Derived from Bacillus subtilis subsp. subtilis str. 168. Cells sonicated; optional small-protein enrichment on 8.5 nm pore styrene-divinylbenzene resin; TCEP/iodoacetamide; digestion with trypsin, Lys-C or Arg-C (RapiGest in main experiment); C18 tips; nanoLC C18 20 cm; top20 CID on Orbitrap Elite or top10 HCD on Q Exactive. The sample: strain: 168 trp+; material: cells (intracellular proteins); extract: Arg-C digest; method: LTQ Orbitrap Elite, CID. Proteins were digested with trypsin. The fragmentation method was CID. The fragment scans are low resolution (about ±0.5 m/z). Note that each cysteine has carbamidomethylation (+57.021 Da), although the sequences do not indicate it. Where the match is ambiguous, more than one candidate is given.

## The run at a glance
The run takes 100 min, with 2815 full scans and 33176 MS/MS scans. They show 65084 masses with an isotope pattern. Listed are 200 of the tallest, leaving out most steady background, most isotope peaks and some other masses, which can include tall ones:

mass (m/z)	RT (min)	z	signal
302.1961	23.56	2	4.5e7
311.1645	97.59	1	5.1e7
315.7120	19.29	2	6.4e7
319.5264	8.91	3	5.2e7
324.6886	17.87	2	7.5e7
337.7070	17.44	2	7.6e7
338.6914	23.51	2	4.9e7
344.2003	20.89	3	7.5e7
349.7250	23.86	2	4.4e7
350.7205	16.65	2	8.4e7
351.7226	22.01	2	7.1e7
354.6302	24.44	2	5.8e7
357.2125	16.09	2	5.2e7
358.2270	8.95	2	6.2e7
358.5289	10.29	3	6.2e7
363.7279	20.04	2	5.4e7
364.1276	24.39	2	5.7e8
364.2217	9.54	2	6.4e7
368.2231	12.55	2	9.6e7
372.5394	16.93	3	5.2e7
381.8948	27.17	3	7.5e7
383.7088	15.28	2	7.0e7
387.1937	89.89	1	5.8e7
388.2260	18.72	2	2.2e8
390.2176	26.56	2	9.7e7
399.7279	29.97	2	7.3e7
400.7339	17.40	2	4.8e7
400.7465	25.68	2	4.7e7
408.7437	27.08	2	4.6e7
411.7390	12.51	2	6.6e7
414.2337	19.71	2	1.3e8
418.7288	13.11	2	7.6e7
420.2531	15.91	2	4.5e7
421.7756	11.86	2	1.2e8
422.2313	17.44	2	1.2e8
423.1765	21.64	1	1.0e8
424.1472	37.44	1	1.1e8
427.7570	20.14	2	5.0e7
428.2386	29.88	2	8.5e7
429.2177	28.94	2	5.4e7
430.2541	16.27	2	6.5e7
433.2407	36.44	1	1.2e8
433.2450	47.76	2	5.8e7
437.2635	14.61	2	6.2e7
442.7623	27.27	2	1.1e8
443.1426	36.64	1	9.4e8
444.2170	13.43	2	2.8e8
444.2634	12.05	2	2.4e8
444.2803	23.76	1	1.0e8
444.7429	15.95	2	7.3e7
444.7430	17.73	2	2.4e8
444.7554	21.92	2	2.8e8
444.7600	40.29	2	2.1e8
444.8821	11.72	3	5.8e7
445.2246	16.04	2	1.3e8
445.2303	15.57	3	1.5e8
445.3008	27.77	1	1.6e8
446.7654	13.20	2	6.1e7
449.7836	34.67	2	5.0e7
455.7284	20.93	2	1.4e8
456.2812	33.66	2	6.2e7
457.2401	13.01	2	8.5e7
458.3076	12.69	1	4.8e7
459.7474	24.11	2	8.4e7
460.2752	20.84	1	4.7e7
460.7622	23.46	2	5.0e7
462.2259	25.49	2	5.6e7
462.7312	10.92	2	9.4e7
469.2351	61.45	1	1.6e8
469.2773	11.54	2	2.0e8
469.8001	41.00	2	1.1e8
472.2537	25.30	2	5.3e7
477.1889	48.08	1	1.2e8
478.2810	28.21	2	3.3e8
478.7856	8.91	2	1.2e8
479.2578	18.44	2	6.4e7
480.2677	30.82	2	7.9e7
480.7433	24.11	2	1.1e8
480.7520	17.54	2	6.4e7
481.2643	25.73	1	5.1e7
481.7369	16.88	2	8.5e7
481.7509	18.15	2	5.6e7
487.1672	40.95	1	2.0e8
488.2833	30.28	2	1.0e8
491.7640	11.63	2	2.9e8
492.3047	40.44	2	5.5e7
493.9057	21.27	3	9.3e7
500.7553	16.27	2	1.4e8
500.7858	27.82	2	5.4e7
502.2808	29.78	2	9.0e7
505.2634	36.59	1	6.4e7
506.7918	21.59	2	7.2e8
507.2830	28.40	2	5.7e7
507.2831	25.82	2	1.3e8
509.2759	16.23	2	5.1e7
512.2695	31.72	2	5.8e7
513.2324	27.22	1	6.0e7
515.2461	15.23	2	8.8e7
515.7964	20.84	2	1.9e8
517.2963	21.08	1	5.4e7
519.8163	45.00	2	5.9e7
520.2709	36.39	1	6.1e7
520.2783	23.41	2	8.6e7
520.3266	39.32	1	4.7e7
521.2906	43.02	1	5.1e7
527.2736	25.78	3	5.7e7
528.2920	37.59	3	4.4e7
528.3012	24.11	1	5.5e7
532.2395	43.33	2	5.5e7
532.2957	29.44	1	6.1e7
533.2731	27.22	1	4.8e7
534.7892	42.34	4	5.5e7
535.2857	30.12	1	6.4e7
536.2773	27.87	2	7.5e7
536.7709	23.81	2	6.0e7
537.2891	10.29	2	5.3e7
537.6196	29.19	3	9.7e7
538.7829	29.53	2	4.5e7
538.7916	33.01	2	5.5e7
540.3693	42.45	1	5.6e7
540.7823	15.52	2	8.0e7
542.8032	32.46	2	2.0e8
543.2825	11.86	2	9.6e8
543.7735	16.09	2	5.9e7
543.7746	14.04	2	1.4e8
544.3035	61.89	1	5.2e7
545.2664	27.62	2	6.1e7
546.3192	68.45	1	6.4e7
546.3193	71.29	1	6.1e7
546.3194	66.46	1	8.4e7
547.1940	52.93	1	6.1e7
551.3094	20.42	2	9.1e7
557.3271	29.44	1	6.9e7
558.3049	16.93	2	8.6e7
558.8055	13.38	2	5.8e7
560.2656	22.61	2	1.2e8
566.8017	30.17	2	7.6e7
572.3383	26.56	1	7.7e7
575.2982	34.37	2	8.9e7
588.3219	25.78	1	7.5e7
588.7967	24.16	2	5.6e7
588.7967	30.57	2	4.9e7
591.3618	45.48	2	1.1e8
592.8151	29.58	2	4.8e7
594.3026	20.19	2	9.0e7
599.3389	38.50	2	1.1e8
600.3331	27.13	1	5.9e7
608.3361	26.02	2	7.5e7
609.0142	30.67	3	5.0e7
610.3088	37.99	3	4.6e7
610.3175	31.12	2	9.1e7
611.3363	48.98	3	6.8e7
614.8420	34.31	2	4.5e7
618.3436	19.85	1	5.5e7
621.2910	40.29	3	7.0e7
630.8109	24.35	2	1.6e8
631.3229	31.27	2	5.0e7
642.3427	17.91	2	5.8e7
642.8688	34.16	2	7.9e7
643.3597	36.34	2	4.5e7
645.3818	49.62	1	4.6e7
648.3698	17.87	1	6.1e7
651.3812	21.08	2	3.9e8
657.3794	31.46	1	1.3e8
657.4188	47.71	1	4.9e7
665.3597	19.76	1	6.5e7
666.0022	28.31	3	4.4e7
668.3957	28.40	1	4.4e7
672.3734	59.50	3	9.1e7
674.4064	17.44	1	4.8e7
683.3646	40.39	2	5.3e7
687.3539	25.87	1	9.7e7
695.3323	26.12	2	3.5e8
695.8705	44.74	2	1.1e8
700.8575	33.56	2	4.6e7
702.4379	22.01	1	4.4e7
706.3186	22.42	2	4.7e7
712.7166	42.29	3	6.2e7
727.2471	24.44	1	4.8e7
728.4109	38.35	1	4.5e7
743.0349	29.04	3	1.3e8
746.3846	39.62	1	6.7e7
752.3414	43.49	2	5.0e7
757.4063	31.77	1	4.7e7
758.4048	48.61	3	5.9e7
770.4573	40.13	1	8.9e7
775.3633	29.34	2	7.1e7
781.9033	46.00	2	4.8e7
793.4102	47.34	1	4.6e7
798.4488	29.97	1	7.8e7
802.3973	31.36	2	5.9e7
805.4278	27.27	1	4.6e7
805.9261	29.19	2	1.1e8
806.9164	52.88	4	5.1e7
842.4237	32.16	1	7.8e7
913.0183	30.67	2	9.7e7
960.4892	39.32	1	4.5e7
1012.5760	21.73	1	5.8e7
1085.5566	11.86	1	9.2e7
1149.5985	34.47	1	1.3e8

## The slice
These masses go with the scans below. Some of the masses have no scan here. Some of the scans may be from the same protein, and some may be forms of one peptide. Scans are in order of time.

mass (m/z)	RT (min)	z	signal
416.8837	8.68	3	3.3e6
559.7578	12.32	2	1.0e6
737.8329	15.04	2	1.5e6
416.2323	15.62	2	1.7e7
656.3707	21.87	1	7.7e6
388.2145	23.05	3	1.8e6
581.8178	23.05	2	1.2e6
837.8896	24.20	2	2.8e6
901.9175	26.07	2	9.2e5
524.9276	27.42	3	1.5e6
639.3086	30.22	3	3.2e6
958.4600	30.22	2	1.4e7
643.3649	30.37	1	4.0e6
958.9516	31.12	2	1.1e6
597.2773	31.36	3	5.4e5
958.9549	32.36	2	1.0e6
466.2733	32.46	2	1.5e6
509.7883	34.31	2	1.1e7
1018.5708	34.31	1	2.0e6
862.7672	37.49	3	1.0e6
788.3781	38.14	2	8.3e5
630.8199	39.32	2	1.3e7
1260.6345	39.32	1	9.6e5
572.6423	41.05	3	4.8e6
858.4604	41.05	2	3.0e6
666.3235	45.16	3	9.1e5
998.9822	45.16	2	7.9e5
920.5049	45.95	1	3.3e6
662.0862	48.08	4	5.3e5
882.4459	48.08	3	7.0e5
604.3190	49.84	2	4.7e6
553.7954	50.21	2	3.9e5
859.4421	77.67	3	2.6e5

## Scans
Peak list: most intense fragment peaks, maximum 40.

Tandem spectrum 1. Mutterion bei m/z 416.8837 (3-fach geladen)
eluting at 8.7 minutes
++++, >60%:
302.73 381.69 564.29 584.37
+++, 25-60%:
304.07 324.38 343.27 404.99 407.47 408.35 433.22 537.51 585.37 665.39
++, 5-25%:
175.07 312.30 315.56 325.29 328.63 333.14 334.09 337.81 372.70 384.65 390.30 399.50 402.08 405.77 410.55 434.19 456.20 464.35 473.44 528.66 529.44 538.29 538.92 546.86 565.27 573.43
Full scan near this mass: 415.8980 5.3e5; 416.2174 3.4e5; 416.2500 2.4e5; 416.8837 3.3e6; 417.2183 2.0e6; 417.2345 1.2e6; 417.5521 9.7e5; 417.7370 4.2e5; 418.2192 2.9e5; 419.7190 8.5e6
Peak assignments:
m/z 175.07: y1+ +R
m/z 304.07: y2+ +E
m/z 433.22: y3+ +E
m/z 564.29: y4+ +M
m/z 665.39: y5+ +T
m/z 333.14: y5++
m/z 456.20: b4+
m/z 584.37: b5+ +K
m/z 343.27: b6++ +T
m/z 473.44: b8++ +ME
m/z 464.35: b8-H2O++
m/z 528.66: b9-H2O++
m/z 434.19: y3+ isotope
m/z 565.27: y4+ isotope
m/z 585.37: b5+ isotope
Rank 1: LRGEKTMEER 0.99

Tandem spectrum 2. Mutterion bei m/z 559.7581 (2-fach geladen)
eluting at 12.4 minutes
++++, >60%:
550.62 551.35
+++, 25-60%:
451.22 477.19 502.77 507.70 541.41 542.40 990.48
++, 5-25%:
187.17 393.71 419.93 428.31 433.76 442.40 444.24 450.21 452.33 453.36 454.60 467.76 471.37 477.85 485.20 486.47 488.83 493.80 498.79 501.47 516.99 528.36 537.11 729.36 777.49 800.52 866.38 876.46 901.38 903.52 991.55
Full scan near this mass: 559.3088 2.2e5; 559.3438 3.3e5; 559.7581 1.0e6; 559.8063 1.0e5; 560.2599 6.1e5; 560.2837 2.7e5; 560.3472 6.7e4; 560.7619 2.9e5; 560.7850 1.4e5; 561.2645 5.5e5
Peak assignments:
m/z 777.49: y6+
m/z 876.46: y7+ +V
m/z 990.48: y8+ +N
m/z 471.37: b4+
m/z 729.36: b6+ +EE
m/z 866.38: b7+ +H
m/z 433.76: b7++
m/z 477.19: b8++ +S
m/z 453.36: b4-H2O+
m/z 550.62: precursor-H2O++
m/z 991.55: y8+ isotope
Rank 1: KNVEEEHSF 0.99

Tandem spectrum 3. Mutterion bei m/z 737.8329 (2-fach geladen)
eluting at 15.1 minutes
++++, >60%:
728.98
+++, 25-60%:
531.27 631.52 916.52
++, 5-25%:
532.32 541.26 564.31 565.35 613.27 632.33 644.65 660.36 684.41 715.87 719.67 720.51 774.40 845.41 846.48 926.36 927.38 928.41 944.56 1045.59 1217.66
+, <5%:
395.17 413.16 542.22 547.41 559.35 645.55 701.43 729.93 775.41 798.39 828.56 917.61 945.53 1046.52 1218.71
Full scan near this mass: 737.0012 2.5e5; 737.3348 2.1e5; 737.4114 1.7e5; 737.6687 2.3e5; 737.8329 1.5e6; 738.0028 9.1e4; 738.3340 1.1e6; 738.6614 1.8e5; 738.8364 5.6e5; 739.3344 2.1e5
Peak assignments:
m/z 531.27: y4+
m/z 660.36: y5+ +E
m/z 774.40: y6+ +N
m/z 845.41: y7+ +A
m/z 916.52: y8+ +A
m/z 1045.59: y9+ +E
m/z 1217.66: y11+ +TA
m/z 559.35: b5+
m/z 701.43: b7+ +AA
m/z 944.56: b9+ +NE
m/z 828.56: y7-NH3+
m/z 413.16: b4-NH3+
m/z 541.26: b5-H2O+
m/z 613.27: b6-NH3+
m/z 684.41: b7-NH3+
m/z 798.39: b8-NH3+
m/z 926.36: b9-H2O+
m/z 927.38: b9-NH3+
m/z 728.98: precursor-H2O++
m/z 532.32: y4+ isotope
m/z 775.41: y6+ isotope
m/z 846.48: y7+ isotope
m/z 917.61: y8+ isotope
m/z 928.41: b9-NH3+ isotope
m/z 945.53: b9+ isotope
m/z 1046.52: y9+ isotope
m/z 1218.71: y11+ isotope
Rank 1: QETAEAANEPMQR 0.99

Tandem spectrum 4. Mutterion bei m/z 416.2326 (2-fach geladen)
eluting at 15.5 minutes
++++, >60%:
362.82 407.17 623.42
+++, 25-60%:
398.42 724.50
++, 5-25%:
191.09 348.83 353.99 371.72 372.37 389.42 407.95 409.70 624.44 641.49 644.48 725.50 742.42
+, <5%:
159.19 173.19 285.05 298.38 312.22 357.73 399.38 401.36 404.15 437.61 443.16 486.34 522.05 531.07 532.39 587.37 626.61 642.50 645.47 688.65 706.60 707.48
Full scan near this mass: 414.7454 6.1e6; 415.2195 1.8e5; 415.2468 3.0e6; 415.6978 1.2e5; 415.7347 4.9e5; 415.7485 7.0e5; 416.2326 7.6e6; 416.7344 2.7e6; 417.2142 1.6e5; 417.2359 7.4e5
Peak assignments:
m/z 191.09: y2+ +TA
m/z 389.42: y4+ +TP
m/z 641.49: b6+
m/z 742.42: b7+ +T
m/z 298.38: b3-NH3+
m/z 623.42: b6-H2O+
m/z 724.50: b7-H2O+
m/z 159.19: a2+
m/z 371.72: b7++ or y7-H2O++
m/z 407.17: precursor-H2O++
m/z 642.50: b6+ isotope
Rank 1: ADKKTPTA 0.25

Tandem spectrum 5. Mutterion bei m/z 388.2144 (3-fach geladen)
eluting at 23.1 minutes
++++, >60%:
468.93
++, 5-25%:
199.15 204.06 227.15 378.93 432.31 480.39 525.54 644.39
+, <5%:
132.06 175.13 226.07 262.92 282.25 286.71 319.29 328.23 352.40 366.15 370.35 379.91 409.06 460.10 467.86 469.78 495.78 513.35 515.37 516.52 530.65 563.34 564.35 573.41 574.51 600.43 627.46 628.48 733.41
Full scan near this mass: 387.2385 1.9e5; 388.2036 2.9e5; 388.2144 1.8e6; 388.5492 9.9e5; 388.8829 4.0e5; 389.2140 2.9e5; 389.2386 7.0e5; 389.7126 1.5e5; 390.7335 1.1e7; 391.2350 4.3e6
Peak assignments:
m/z 204.06: y2+ +GK
m/z 319.29: y3+ +D
m/z 432.31: y4+ +I
m/z 563.34: y5+ +M
m/z 468.93: y8++ +NKM
m/z 525.54: y9++ +I
m/z 227.15: b2+ +LI
m/z 480.39: b8++
m/z 199.15: a2+
m/z 564.35: y5+ isotope
Rank 1: LINKMMIDGK 0.99

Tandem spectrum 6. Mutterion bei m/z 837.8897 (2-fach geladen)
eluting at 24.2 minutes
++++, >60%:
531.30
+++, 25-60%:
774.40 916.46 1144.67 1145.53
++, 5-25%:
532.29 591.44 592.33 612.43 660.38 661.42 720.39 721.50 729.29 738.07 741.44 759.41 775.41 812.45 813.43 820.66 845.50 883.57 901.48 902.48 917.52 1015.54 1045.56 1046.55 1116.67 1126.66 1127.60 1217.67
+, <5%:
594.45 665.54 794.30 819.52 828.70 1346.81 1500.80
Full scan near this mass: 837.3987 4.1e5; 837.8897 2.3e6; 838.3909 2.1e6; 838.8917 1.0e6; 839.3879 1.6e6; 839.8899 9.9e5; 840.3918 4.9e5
Compared with scan 3, this peptide measures about 200.11 Da heavier. The peaks in common include scan 3's y4+, y5+, y6+, y7+, y8+, y9+ and y11+. Shifted by that mass: scan 3's b5+ to 759.41 (b7+ here), b7+ to 901.48 (b9+ here), b9+ to 1144.67 (b11+ here).
Peak assignments:
m/z 531.30: y4+
m/z 660.38: y5+ +E
m/z 774.40: y6+ +N
m/z 845.50: y7+ +A
m/z 916.46: y8+ +A
m/z 1045.56: y9+ +E
m/z 1116.67: y10+ +A
m/z 1217.67: y11+ +T
m/z 738.07: y13++ +QE
m/z 794.30: y14++ +L
m/z 759.41: b7+
m/z 901.48: b9+ +AA
m/z 1015.54: b10+ +N
m/z 1144.67: b11+ +E
m/z 1500.80: b14+ +PMQ
m/z 612.43: b6-H2O+
m/z 741.44: b7-H2O+
m/z 812.45: b8-H2O+
m/z 883.57: b9-H2O+
m/z 1126.66: b11-H2O+
m/z 1127.60: b11-NH3+
m/z 532.29: y4+ isotope
m/z 661.42: y5+ isotope
m/z 775.41: y6+ isotope
m/z 902.48: b9+ isotope
m/z 917.52: y8+ isotope
m/z 1046.55: y9+ isotope
m/z 1145.53: b11+ isotope
Rank 1: SLQETAEAANEPMQR 0.99

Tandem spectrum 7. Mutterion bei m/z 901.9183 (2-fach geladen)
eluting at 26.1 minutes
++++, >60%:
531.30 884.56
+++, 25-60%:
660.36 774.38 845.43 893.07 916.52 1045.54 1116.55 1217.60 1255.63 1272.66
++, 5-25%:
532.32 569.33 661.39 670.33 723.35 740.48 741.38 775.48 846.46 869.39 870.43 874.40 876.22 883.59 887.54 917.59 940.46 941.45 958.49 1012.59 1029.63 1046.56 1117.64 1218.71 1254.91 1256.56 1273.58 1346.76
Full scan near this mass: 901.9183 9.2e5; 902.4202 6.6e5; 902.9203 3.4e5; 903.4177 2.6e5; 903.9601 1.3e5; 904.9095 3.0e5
Against scan 6, the neutral mass is about 128.06 Da heavier. Shared peaks include that scan's y4+, y5+, y6+, y7+, y8+, y9+, y10+ and y11+. Shifted by that mass: that scan's b7+ to 887.54 (b8+ here), b9+ to 1029.63 (b10+ here), b11+ to 1272.66 (b12+ here).
Peak assignments:
m/z 531.30: y4+
m/z 660.36: y5+ +E
m/z 774.38: y6+ +N
m/z 845.43: y7+ +A
m/z 916.52: y8+ +A
m/z 1045.54: y9+ +E
m/z 1116.55: y10+ +A
m/z 1217.60: y11+ +T
m/z 1346.76: y12+ +E
m/z 887.54: b8+
m/z 958.49: b9+ +A
m/z 1029.63: b10+ +A
m/z 1272.66: b12+ +NE
m/z 569.33: b5-NH3+
m/z 670.33: b6-NH3+
m/z 740.48: b7-H2O+
m/z 869.39: b8-H2O+
m/z 870.43: b8-NH3+
m/z 940.46: b9-H2O+
m/z 941.45: b9-NH3+
m/z 1012.59: b10-NH3+
m/z 1255.63: b12-NH3+
m/z 893.07: precursor-H2O++
m/z 532.32: y4+ isotope
m/z 661.39: y5+ isotope
m/z 775.48: y6+ isotope
m/z 846.46: y7+ isotope
m/z 917.59: y8+ isotope
m/z 1046.56: y9+ isotope
m/z 1117.64: y10+ isotope
m/z 1218.71: y11+ isotope
m/z 1256.56: b12-NH3+ isotope
m/z 1273.58: b12+ isotope
Rank 1: QSLQETAEAANEPMQR 0.99

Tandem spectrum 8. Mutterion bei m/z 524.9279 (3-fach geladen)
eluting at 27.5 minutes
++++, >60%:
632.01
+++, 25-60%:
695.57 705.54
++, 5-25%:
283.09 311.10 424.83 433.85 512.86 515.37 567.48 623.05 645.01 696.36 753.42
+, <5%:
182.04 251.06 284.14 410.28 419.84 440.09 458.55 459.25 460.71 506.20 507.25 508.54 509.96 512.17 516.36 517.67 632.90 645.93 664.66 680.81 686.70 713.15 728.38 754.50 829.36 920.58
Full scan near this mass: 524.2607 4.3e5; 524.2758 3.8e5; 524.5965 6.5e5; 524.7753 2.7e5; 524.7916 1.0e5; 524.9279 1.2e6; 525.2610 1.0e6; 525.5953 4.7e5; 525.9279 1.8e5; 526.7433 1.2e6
Peak assignments:
m/z 920.58: y8+
m/z 567.48: y10++ +VN
m/z 632.01: y11++ +E
m/z 705.54: y12++ +F
m/z 311.10: b2+ +YF
m/z 440.09: b3+ +E
m/z 623.05: y11-H2O++
m/z 283.09: a2+
Rank 1: YFEVNGEKICSVK 0.99

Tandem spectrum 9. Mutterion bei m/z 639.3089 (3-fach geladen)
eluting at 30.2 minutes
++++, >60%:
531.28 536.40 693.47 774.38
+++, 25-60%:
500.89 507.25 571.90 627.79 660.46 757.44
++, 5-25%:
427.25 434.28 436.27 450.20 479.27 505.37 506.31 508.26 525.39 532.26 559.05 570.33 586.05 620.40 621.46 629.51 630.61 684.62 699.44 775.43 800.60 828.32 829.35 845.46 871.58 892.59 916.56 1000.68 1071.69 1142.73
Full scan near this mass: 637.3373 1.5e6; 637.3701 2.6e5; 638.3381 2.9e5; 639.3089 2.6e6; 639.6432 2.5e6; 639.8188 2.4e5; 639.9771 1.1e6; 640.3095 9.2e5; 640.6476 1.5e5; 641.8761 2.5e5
Relative to scan 7, the neutral mass is about 113.08 Da heavier. Shared peaks include scan 7's y4+, y5+, y6+, y7+ and y8+. Moved by the same mass: that scan's b8+ to 1000.68 (b9+ here), b9+ to 1071.69 (b10+ here), b10+ to 1142.73 (b11+ here).
Peak assignments:
m/z 434.28: y3+ +MQR
m/z 531.28: y4+ +P
m/z 660.46: y5+ +E
m/z 774.38: y6+ +N
m/z 845.46: y7+ +A
m/z 916.56: y8+ +A
m/z 559.05: y10++ +AE
m/z 570.33: b5+
m/z 699.44: b6+ +E
m/z 800.60: b7+ +T
m/z 436.27: b8++ +A
m/z 1000.68: b9+ +E
m/z 500.89: b9++
m/z 1071.69: b10+ +A
m/z 536.40: b10++
m/z 1142.73: b11+ +A
m/z 571.90: b11++
m/z 693.47: b13++ +NE
m/z 757.44: y6-NH3+
m/z 427.25: b8-H2O++
m/z 684.62: b13-H2O++
m/z 871.58: b8+ or b16++
m/z 532.26: y4+ isotope
m/z 775.43: y6+ isotope
Rank 1: LQSLQETAEAANEPMQR 0.99

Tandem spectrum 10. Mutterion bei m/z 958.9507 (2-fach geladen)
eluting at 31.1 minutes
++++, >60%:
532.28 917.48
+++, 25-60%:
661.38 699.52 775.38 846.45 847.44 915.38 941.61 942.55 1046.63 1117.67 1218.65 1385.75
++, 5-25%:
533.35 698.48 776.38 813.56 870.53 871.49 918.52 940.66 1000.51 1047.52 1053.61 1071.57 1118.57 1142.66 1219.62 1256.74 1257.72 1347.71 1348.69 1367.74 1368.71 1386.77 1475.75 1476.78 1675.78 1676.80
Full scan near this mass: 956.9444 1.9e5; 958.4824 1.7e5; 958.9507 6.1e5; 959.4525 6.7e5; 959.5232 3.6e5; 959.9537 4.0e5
Against scan 9, the neutral mass is about 0.98 Da heavier. Recurring here: scan 9's b6+, b9+, b10+ and b11+.
Peak assignments:
m/z 532.28: y4+
m/z 661.38: y5+ +E
m/z 775.38: y6+ +N
m/z 846.45: y7+ +A
m/z 917.48: y8+ +A
m/z 1046.63: y9+ +E
m/z 1117.67: y10+ +A
m/z 1218.65: y11+ +T
m/z 1347.71: y12+ +E
m/z 1475.75: y13+ +Q
m/z 1675.78: y15+ +SL
m/z 699.52: b6+
m/z 1000.51: b9+ +TAE
m/z 1071.57: b10+ +A
m/z 1142.66: b11+ +A
m/z 1256.74: b12+ +N
m/z 1385.75: b13+ +E
m/z 1053.61: b10-H2O+
m/z 1367.74: b13-H2O+
m/z 1368.71: b13-NH3+
m/z 533.35: y4+ isotope
m/z 776.38: y6+ isotope
m/z 847.44: y7+ isotope
m/z 918.52: y8+ isotope
m/z 1047.52: y9+ isotope
m/z 1118.57: y10+ isotope
m/z 1219.62: y11+ isotope
m/z 1257.72: b12+ isotope
m/z 1348.69: y12+ isotope
m/z 1386.77: b13+ isotope
m/z 1476.78: y13+ isotope
m/z 1676.80: y15+ isotope
Rank 1: LQSLQETAEAANEPMQ(+0.98)R 0.95

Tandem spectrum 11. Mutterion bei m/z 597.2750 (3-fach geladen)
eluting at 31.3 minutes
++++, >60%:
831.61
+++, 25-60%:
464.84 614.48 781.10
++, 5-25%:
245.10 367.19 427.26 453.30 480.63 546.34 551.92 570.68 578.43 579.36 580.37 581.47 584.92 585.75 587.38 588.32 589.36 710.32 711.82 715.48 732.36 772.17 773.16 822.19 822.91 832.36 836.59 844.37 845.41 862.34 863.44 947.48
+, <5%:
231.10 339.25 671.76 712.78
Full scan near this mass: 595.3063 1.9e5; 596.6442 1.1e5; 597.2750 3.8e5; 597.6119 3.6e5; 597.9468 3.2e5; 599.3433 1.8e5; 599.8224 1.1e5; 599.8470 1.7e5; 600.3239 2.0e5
Peak assignments:
m/z 453.30: y3+ +FMR
m/z 581.47: y4+ +K
m/z 710.32: y5+ +E
m/z 464.84: y7++ +FA
m/z 570.68: y9++ +PD
m/z 614.48: y10++ +S
m/z 671.76: y11++ +D
m/z 715.48: y12++ +S
m/z 781.10: y13++ +M
m/z 831.61: y14++ +T
m/z 862.34: b8+
m/z 546.34: b5-NH3+
m/z 844.37: b8-H2O+
m/z 845.41: b8-NH3+
m/z 863.44: b8+ isotope
Rank 1: KTMSDSPDFAEKFMR 0.99

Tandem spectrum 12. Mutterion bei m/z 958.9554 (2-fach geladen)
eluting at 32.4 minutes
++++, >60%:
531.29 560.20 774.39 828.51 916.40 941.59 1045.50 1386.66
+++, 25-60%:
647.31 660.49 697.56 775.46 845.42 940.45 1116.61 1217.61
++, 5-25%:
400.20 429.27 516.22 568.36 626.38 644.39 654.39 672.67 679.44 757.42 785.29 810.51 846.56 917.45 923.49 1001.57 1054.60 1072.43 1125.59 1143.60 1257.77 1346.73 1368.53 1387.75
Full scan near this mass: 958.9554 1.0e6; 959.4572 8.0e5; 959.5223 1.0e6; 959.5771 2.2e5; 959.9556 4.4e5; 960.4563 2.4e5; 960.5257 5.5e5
Compared with scan 9, this peptide measures about 0.99 Da heavier. Recurring here: that scan's y4+, y5+, y6+, y7+ and y8+.
Peak assignments:
m/z 531.29: y4+
m/z 660.49: y5+ +E
m/z 774.39: y6+ +N
m/z 845.42: y7+ +A
m/z 916.40: y8+ +A
m/z 1045.50: y9+ +E
m/z 1116.61: y10+ +A
m/z 1217.61: y11+ +T
m/z 1346.73: y12+ +E
m/z 1001.57: b9+
m/z 1072.43: b10+ +A
m/z 1143.60: b11+ +A
m/z 1257.77: b12+ +N
m/z 1386.66: b13+ +E
m/z 757.42: y6-NH3+
m/z 1054.60: b10-H2O+
m/z 1125.59: b11-H2O+
m/z 775.46: y6+ isotope
m/z 846.56: y7+ isotope
m/z 917.45: y8+ isotope
m/z 1387.75: b13+ isotope
Rank 1: LQSLQ(+0.98)ETAEAANEPMQR 0.50; or LQ(+0.98)SLQETAEAANEPMQR 0.45
Positional isomers that this scan does not fully resolve.

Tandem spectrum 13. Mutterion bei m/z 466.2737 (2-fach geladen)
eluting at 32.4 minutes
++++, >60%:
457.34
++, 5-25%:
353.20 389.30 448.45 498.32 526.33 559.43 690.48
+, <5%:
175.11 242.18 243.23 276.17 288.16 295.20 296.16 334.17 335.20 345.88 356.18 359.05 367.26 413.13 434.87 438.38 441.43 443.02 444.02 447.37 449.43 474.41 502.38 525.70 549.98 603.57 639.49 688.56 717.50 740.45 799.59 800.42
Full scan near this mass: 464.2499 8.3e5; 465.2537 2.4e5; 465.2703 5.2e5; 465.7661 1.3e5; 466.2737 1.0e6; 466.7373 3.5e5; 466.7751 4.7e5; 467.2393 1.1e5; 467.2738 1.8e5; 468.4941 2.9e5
Peak assignments:
m/z 276.17: y2+ +TR
m/z 389.30: y3+ +I
m/z 559.43: y5+ +GI
m/z 690.48: y6+ +M
m/z 345.88: y6++
m/z 356.18: b3-NH3+
m/z 413.13: b4-NH3+
m/z 526.33: b5-NH3+
m/z 740.45: b7-NH3+
m/z 457.34: precursor-H2O++
Rank 1: QLMGIITR 0.99

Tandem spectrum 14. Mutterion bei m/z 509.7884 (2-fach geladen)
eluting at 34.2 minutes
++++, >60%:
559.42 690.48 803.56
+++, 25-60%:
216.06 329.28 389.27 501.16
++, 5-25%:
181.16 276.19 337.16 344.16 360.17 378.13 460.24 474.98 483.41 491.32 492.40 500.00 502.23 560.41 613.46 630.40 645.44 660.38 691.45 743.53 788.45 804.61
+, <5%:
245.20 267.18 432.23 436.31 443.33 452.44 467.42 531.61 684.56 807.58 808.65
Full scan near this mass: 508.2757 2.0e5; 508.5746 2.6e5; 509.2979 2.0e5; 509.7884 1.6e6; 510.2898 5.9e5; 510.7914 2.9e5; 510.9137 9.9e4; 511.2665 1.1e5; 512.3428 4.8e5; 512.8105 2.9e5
Against scan 13, this peptide measures about 87.03 Da heavier. Shared peaks include scan 13's y2+, y3+, y5+ and y6+.
Peak assignments:
m/z 276.19: y2+ +TR
m/z 389.27: y3+ +I
m/z 559.42: y5+ +GI
m/z 690.48: y6+ +M
m/z 803.56: y7+ +L
m/z 216.06: b2+ +SQ
m/z 329.28: b3+ +L
m/z 460.24: b4+ +M
m/z 630.40: b6+ +GI
m/z 743.53: b7+ +I
m/z 443.33: b4-NH3+
m/z 613.46: b6-NH3+
m/z 432.23: a4+
m/z 501.16: precursor-H2O++
m/z 560.41: y5+ isotope
m/z 691.45: y6+ isotope
m/z 804.61: y7+ isotope
Rank 1: SQLMGIITR 0.99

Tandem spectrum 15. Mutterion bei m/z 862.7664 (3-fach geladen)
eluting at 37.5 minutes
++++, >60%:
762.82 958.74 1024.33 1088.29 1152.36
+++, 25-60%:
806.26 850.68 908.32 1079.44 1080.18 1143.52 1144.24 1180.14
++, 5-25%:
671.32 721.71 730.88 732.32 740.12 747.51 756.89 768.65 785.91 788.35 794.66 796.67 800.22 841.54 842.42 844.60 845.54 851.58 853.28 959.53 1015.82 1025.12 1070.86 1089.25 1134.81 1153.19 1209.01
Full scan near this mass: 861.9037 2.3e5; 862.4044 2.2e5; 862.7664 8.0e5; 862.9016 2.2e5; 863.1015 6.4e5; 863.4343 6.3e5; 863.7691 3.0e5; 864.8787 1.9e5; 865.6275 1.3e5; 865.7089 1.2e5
Peak assignments:
m/z 788.35: y6+
m/z 721.71: y12++
m/z 785.91: y13++ +E
m/z 850.68: y14++ +E
m/z 908.32: y15++ +D
m/z 958.74: y16++ +T
m/z 1024.33: y17++ +M
m/z 1088.29: y18++ +Q
m/z 1152.36: y19++ +Q
m/z 768.65: y19+++
m/z 1209.01: y20++ +I
m/z 806.26: y20+++
m/z 671.32: b6+
Rank 1: GLIQQMTDEEGLNKQLNEEKIR 0.90

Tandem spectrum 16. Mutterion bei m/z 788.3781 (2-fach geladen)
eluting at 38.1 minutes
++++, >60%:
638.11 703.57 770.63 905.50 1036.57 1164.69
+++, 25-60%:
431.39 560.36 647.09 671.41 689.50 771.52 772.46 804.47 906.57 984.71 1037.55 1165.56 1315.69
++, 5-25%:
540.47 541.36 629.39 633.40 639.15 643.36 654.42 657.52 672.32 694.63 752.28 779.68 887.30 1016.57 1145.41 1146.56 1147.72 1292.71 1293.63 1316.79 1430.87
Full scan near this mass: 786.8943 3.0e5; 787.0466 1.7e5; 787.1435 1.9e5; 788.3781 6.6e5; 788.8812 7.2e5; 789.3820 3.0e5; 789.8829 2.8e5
Relative to scan 15, the neutral mass is about 1010.54 Da lighter. Shared peaks include scan 15's b6+. Moved by the same mass, divided by the ion's charge: that scan's y19++ to 647.09 (y11++ here), y20++ to 703.57 (y12++ here).
Peak assignments:
m/z 431.39: y4+
m/z 560.36: y5+ +E
m/z 689.50: y6+ +E
m/z 804.47: y7+ +D
m/z 905.50: y8+ +T
m/z 1036.57: y9+ +M
m/z 1164.69: y10+ +Q
m/z 1292.71: y11+ +Q
m/z 647.09: y11++
m/z 703.57: y12++ +I
m/z 540.47: b5+
m/z 671.41: b6+ +M
m/z 1016.57: b9+ +TDE
m/z 1315.69: b12+ +EGL
m/z 694.63: y12-H2O++
m/z 654.42: b6-NH3+
m/z 643.36: a6+
m/z 779.68: precursor-H2O++
m/z 672.32: b6+ isotope
m/z 906.57: y8+ isotope
m/z 1037.55: y9+ isotope
m/z 1165.56: y10+ isotope
m/z 1293.63: y11+ isotope
m/z 1316.79: b12+ isotope
Rank 1: GLIQQMTDEEGLNK 0.90

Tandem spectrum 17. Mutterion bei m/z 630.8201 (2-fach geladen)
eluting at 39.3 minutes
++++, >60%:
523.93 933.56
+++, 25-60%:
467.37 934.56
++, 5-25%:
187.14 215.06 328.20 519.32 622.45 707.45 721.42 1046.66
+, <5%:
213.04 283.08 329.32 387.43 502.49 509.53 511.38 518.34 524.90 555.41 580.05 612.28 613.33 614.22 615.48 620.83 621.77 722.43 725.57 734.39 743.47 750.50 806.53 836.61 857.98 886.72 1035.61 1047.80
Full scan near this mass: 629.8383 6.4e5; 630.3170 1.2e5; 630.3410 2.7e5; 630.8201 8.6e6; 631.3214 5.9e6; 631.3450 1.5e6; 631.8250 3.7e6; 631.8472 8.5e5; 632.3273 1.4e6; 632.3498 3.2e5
Peak assignments:
m/z 511.38: y4+
m/z 721.42: y6+ +PI
m/z 933.56: y8+ +PD
m/z 467.37: y8++
m/z 1046.66: y9+ +L
m/z 523.93: y9++
m/z 215.06: b2+ +DV
m/z 328.20: b3+ +L
m/z 750.50: b7+
m/z 187.14: a2+
m/z 621.77: precursor-H2O++
m/z 934.56: y8+ isotope
m/z 1047.80: y9+ isotope
Rank 1: DVLPDPIYNSK 0.90

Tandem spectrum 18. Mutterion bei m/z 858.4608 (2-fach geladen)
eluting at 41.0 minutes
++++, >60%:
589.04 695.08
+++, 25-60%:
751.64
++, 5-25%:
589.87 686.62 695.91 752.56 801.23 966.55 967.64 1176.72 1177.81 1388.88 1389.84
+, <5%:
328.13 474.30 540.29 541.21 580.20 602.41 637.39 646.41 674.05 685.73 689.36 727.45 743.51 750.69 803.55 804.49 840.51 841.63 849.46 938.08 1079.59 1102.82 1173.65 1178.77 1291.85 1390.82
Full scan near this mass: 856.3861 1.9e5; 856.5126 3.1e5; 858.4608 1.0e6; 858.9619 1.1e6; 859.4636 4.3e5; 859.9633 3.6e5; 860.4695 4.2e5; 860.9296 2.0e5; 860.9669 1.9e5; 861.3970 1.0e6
Compared with scan 17, the neutral mass is about 455.28 Da heavier. Moved by the same mass, divided by the ion's charge: that scan's y4+ to 966.55 (y8+ here), y6+ to 1176.72 (y10+ here), y8+ to 1388.88 (y12+ here), y8++ to 695.08 (y12++ here), y9++ to 751.64 (y13++ here).
Peak assignments:
m/z 474.30: y4+
m/z 602.41: y5+ +K
m/z 689.36: y6+ +S
m/z 803.55: y7+ +N
m/z 966.55: y8+ +Y
m/z 1176.72: y10+ +PI
m/z 589.04: y10++
m/z 1291.85: y11+ +D
m/z 646.41: y11++
m/z 1388.88: y12+ +P
m/z 695.08: y12++
m/z 751.64: y13++ +L
m/z 801.23: y14++ +V
m/z 540.29: b5+
m/z 637.39: b6+ +P
m/z 804.49: y7+ isotope
m/z 1177.81: y10+ isotope
m/z 1389.84: y12+ isotope
Rank 1: DVLPDPIYNSKLVSR 0.99

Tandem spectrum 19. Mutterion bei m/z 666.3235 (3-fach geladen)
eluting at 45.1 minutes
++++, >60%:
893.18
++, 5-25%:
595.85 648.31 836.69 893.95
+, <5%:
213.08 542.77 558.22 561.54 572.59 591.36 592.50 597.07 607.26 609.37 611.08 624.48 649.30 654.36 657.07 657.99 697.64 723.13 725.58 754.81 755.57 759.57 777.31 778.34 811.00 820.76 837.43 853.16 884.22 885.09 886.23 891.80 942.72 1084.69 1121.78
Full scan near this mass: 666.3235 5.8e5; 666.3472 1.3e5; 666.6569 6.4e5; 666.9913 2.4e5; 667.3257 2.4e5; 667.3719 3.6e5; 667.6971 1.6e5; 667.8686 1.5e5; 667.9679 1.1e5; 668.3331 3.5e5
Peak assignments:
m/z 648.31: y5+
m/z 777.31: y6+ +E
m/z 697.64: y11++
m/z 754.81: y12++ +D
m/z 836.69: y13++ +Y
m/z 893.18: y14++ +I
m/z 595.85: y14+++
m/z 942.72: y15++ +V
m/z 213.08: b2+ +LV
m/z 561.54: b9++
m/z 611.08: b10++ +V
m/z 649.30: y5+ isotope
m/z 778.34: y6+ isotope
Rank 1: LVIYDQFKNVEEEHSF 0.99

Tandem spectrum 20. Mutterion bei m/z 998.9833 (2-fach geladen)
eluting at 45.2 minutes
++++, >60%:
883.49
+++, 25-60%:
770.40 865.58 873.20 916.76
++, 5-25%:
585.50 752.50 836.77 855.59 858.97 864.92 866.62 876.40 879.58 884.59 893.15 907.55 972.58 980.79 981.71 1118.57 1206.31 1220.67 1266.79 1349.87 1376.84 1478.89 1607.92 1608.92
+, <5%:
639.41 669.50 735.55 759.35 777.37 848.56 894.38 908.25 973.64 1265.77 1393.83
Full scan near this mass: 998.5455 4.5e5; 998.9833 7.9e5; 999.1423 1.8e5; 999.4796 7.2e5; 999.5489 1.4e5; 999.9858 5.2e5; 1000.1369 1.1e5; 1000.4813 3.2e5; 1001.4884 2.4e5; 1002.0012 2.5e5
Relative to scan 2, the neutral mass is about 878.45 Da heavier. Recurring here: that scan's y6+ and y7+. Shifted by that mass, divided by the ion's charge: that scan's b4+ to 1349.87 (b11+ here), b6+ to 1607.92 (b13+ here), b7++ to 873.20 (b14++ here), b8++ to 916.76 (b15++ here).
Peak assignments:
m/z 777.37: y6+
m/z 876.40: y7+ +V
m/z 1118.57: y9+ +KN
m/z 1265.77: y10+ +F
m/z 1393.83: y11+ +Q
m/z 893.15: y14++ +IYD
m/z 879.58: b7+
m/z 1220.67: b10+ +KNV
m/z 1349.87: b11+ +E
m/z 1478.89: b12+ +E
m/z 1607.92: b13+ +E
m/z 873.20: b14++ +H
m/z 916.76: b15++ +S
m/z 759.35: y6-H2O+
m/z 1608.92: b13+ isotope
Rank 1: LVIYDQFKNVEEEHSF 0.99

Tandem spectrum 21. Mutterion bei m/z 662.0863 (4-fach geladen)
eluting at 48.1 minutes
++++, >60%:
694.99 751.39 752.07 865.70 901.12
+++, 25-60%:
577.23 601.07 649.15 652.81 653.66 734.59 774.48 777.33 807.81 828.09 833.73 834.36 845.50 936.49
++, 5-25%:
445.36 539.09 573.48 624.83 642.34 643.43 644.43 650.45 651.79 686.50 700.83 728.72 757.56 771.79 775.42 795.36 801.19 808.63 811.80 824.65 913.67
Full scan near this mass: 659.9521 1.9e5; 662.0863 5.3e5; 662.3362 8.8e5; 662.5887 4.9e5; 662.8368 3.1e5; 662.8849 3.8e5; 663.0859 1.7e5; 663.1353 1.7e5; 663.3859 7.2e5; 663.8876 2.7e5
Peak assignments:
m/z 445.36: y5+
m/z 774.48: y8+ +NNT
m/z 845.50: y9+ +A
m/z 694.99: b12++
m/z 807.81: b14++ +IL
m/z 865.70: b15++ +D
m/z 901.12: b16++ +A
m/z 601.07: b16+++
m/z 936.49: b17++ +A
m/z 624.83: b17+++
m/z 734.59: b20+++ +NNT
m/z 642.34: y7-H2O+
m/z 700.83: b19+++ or y20+++
m/z 775.42: y8+ isotope
Rank 1: GEKTMEERLANEILDAANNTGAAVK 0.99

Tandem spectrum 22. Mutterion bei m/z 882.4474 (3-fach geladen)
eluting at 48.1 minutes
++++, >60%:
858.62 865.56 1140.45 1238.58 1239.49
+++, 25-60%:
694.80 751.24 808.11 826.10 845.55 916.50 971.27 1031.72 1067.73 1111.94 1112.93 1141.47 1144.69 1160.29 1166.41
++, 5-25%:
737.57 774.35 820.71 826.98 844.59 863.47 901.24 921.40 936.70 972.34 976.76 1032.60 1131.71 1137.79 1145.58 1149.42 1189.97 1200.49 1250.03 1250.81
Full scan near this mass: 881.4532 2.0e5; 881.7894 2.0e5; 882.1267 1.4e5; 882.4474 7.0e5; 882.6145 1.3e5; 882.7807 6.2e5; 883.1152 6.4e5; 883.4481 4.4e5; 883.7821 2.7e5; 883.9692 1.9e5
The same neutral mass as scan 21, at another charge and at about the same time. The peaks in common include that scan's b14++, b15++, b16++, b17++, y8+ and y9+.
Peak assignments:
m/z 774.35: y8+
m/z 845.55: y9+ +A
m/z 916.50: y10+ +A
m/z 1031.72: y11+ +D
m/z 1144.69: y12+ +L
m/z 751.24: y15++ +NEI
m/z 921.40: y18++ +RLA
m/z 1166.41: y22++
m/z 820.71: y23+++ +K
m/z 808.11: b14++
m/z 865.56: b15++ +D
m/z 901.24: b16++ +A
m/z 936.70: b17++ +A
m/z 976.76: y19-H2O++
m/z 1032.60: y11+ isotope
Rank 1: GEKTMEERLANEILDAANNTGAAVK 0.90

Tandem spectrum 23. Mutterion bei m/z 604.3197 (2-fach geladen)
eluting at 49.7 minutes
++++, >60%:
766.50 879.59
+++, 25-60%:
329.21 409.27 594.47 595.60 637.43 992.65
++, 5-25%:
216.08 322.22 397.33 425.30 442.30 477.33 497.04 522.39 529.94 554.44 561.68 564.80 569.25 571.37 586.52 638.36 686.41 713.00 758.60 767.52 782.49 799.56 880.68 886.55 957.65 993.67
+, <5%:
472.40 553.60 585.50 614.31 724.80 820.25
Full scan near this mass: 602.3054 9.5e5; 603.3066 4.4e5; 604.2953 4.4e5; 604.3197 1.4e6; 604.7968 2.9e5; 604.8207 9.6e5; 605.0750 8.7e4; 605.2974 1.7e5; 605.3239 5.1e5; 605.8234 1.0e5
Peak assignments:
m/z 322.22: y2+ +FR
m/z 409.27: y3+ +S
m/z 522.39: y4+ +L
m/z 637.43: y5+ +D
m/z 766.50: y6+ +E
m/z 879.59: y7+ +L
m/z 992.65: y8+ +L
m/z 497.04: y8++
m/z 216.08: b2+ +TN
m/z 329.21: b3+ +L
m/z 442.30: b4+ +L
m/z 571.37: b5+ +E
m/z 686.41: b6+ +D
m/z 799.56: b7+ +L
m/z 886.55: b8+ +S
m/z 425.30: b4-NH3+
m/z 554.44: b5-NH3+
m/z 782.49: b7-NH3+
m/z 638.36: y5+ isotope
m/z 767.52: y6+ isotope
m/z 880.68: y7+ isotope
m/z 993.67: y8+ isotope
Rank 1: TNLLEDLSFR 0.99

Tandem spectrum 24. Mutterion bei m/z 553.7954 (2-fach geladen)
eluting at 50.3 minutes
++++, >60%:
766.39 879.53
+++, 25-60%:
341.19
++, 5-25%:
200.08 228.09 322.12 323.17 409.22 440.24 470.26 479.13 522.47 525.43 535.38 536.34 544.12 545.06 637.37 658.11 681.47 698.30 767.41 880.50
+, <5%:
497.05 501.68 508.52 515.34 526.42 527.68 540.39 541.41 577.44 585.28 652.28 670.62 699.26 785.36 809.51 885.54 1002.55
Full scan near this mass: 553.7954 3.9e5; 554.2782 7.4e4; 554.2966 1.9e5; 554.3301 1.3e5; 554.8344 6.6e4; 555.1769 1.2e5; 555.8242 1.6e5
Compared with scan 23, the neutral mass is about 101.05 Da lighter. The peaks in common include that scan's y2+, y3+, y5+, y6+ and y7+. Shifted by that mass: scan 23's b3+ to 228.09 (b2+ here), b4+ to 341.19 (b3+ here), b5+ to 470.26 (b4+ here), b6+ to 585.28 (b5+ here), b7+ to 698.30 (b6+ here).
Peak assignments:
m/z 322.12: y2+ +FR
m/z 409.22: y3+ +S
m/z 637.37: y5+ +DL
m/z 766.39: y6+ +E
m/z 879.53: y7+ +L
m/z 440.24: y7++
m/z 228.09: b2+ +NL
m/z 341.19: b3+ +L
m/z 470.26: b4+ +E
m/z 585.28: b5+ +D
m/z 698.30: b6+ +L
m/z 785.36: b7+ +S
m/z 681.47: b6-NH3+
m/z 200.08: a2+
m/z 545.06: precursor-H2O++
m/z 699.26: b6+ isotope
m/z 880.50: y7+ isotope
Rank 1: NLLEDLSFR 0.99

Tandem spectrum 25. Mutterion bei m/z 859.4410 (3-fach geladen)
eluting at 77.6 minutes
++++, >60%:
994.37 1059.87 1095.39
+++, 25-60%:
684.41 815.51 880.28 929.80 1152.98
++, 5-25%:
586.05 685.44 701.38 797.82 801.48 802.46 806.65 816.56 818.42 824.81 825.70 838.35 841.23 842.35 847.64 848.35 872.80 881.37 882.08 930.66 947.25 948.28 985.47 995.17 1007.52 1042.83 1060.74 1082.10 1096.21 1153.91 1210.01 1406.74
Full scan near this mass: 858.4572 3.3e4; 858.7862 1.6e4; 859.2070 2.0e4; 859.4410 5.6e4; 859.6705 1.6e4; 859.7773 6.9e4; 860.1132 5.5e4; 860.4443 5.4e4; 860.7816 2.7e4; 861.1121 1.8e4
Peak assignments:
m/z 684.41: y6+
m/z 815.51: y7+ +M
m/z 1042.83: y9+ +NI
m/z 586.05: y10++ +K
m/z 806.65: y14++
m/z 880.28: y15++ +F
m/z 929.80: y16++ +V
m/z 994.37: y17++ +E
m/z 1059.87: y18++ +M
m/z 1095.39: y19++ +A
m/z 1152.98: y20++ +D
m/z 1210.01: y21++ +N
m/z 818.42: b8+
m/z 1406.74: b13+
m/z 824.81: b15++ +KN
m/z 947.25: b17++ +IM
m/z 685.44: y6+ isotope
m/z 816.56: y7+ isotope
Rank 1: TGNDAMEVFEQALKNIMPVLEVK 0.99

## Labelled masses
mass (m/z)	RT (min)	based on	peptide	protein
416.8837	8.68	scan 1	LRGEKTMEER	rpsG
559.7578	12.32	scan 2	KNVEEEHSF	yycD
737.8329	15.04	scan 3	QETAEAANEPMQR	ykuJ
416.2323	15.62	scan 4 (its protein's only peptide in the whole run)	ADKKTPTA (only a guess)	srpG, if the peptide is right (rests on one peptide)
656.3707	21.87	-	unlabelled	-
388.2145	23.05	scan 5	LINKMMIDGK	rpsG
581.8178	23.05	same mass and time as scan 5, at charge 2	LINKMMIDGK	rpsG
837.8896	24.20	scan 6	SLQETAEAANEPMQR	ykuJ
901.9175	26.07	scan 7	QSLQETAEAANEPMQR	ykuJ
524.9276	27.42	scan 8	YFEVNGEKICSVK	ykuJ
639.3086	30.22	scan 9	LQSLQETAEAANEPMQR	ykuJ
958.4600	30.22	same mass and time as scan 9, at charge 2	LQSLQETAEAANEPMQR	ykuJ
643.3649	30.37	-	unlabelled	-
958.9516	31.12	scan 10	LQSLQETAEAANEPMQ(+0.98)R	ykuJ
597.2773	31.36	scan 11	KTMSDSPDFAEKFMR	rho
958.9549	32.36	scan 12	LQSLQ(+0.98)ETAEAANEPMQR (site uncertain)	ykuJ
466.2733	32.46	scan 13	QLMGIITR	ykuJ
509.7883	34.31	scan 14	SQLMGIITR	ykuJ
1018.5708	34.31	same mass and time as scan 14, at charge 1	SQLMGIITR	ykuJ
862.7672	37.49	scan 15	GLIQQMTDEEGLNKQLNEEKIR	tyrS1
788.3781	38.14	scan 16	GLIQQMTDEEGLNK	tyrS1
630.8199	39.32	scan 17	DVLPDPIYNSK	rpsG
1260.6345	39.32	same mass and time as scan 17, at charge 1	DVLPDPIYNSK	rpsG
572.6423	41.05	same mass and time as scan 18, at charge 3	DVLPDPIYNSKLVSR	rpsG
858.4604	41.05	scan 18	DVLPDPIYNSKLVSR	rpsG
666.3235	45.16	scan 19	LVIYDQFKNVEEEHSF	yycD
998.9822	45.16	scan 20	LVIYDQFKNVEEEHSF	yycD
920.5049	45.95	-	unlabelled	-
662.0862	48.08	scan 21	GEKTMEERLANEILDAANNTGAAVK	rpsG
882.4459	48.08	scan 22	GEKTMEERLANEILDAANNTGAAVK	rpsG
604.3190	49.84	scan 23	TNLLEDLSFR	tyrS1
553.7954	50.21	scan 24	NLLEDLSFR	tyrS1
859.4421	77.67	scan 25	TGNDAMEVFEQALKNIMPVLEVK	rpsG

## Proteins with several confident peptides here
- Scans 1, 5, 17, 18, 21, 22 and 25: 6 peptides of Small ribosomal subunit protein uS7 (rpsG, P21469). These scans cover residues 11-35, 54-76 and 110-136 of its 156 residues.
- Scans 2, 19 and 20: 2 peptides of Uncharacterized protein YycD (yycD, P37480). These scans cover residues 51-66 of its 66 residues.
- Scans 3, 6, 7, 8, 9, 10, 12, 13 and 14: 7 peptides of Uncharacterized protein YkuJ (ykuJ, O34588). These scans cover residues 2-40 of its 79 residues.
- Scans 15, 16, 23 and 24: 4 peptides of Tyrosine--tRNA ligase 1 (tyrS1, P22326). These scans cover residues 2-33 of its 422 residues.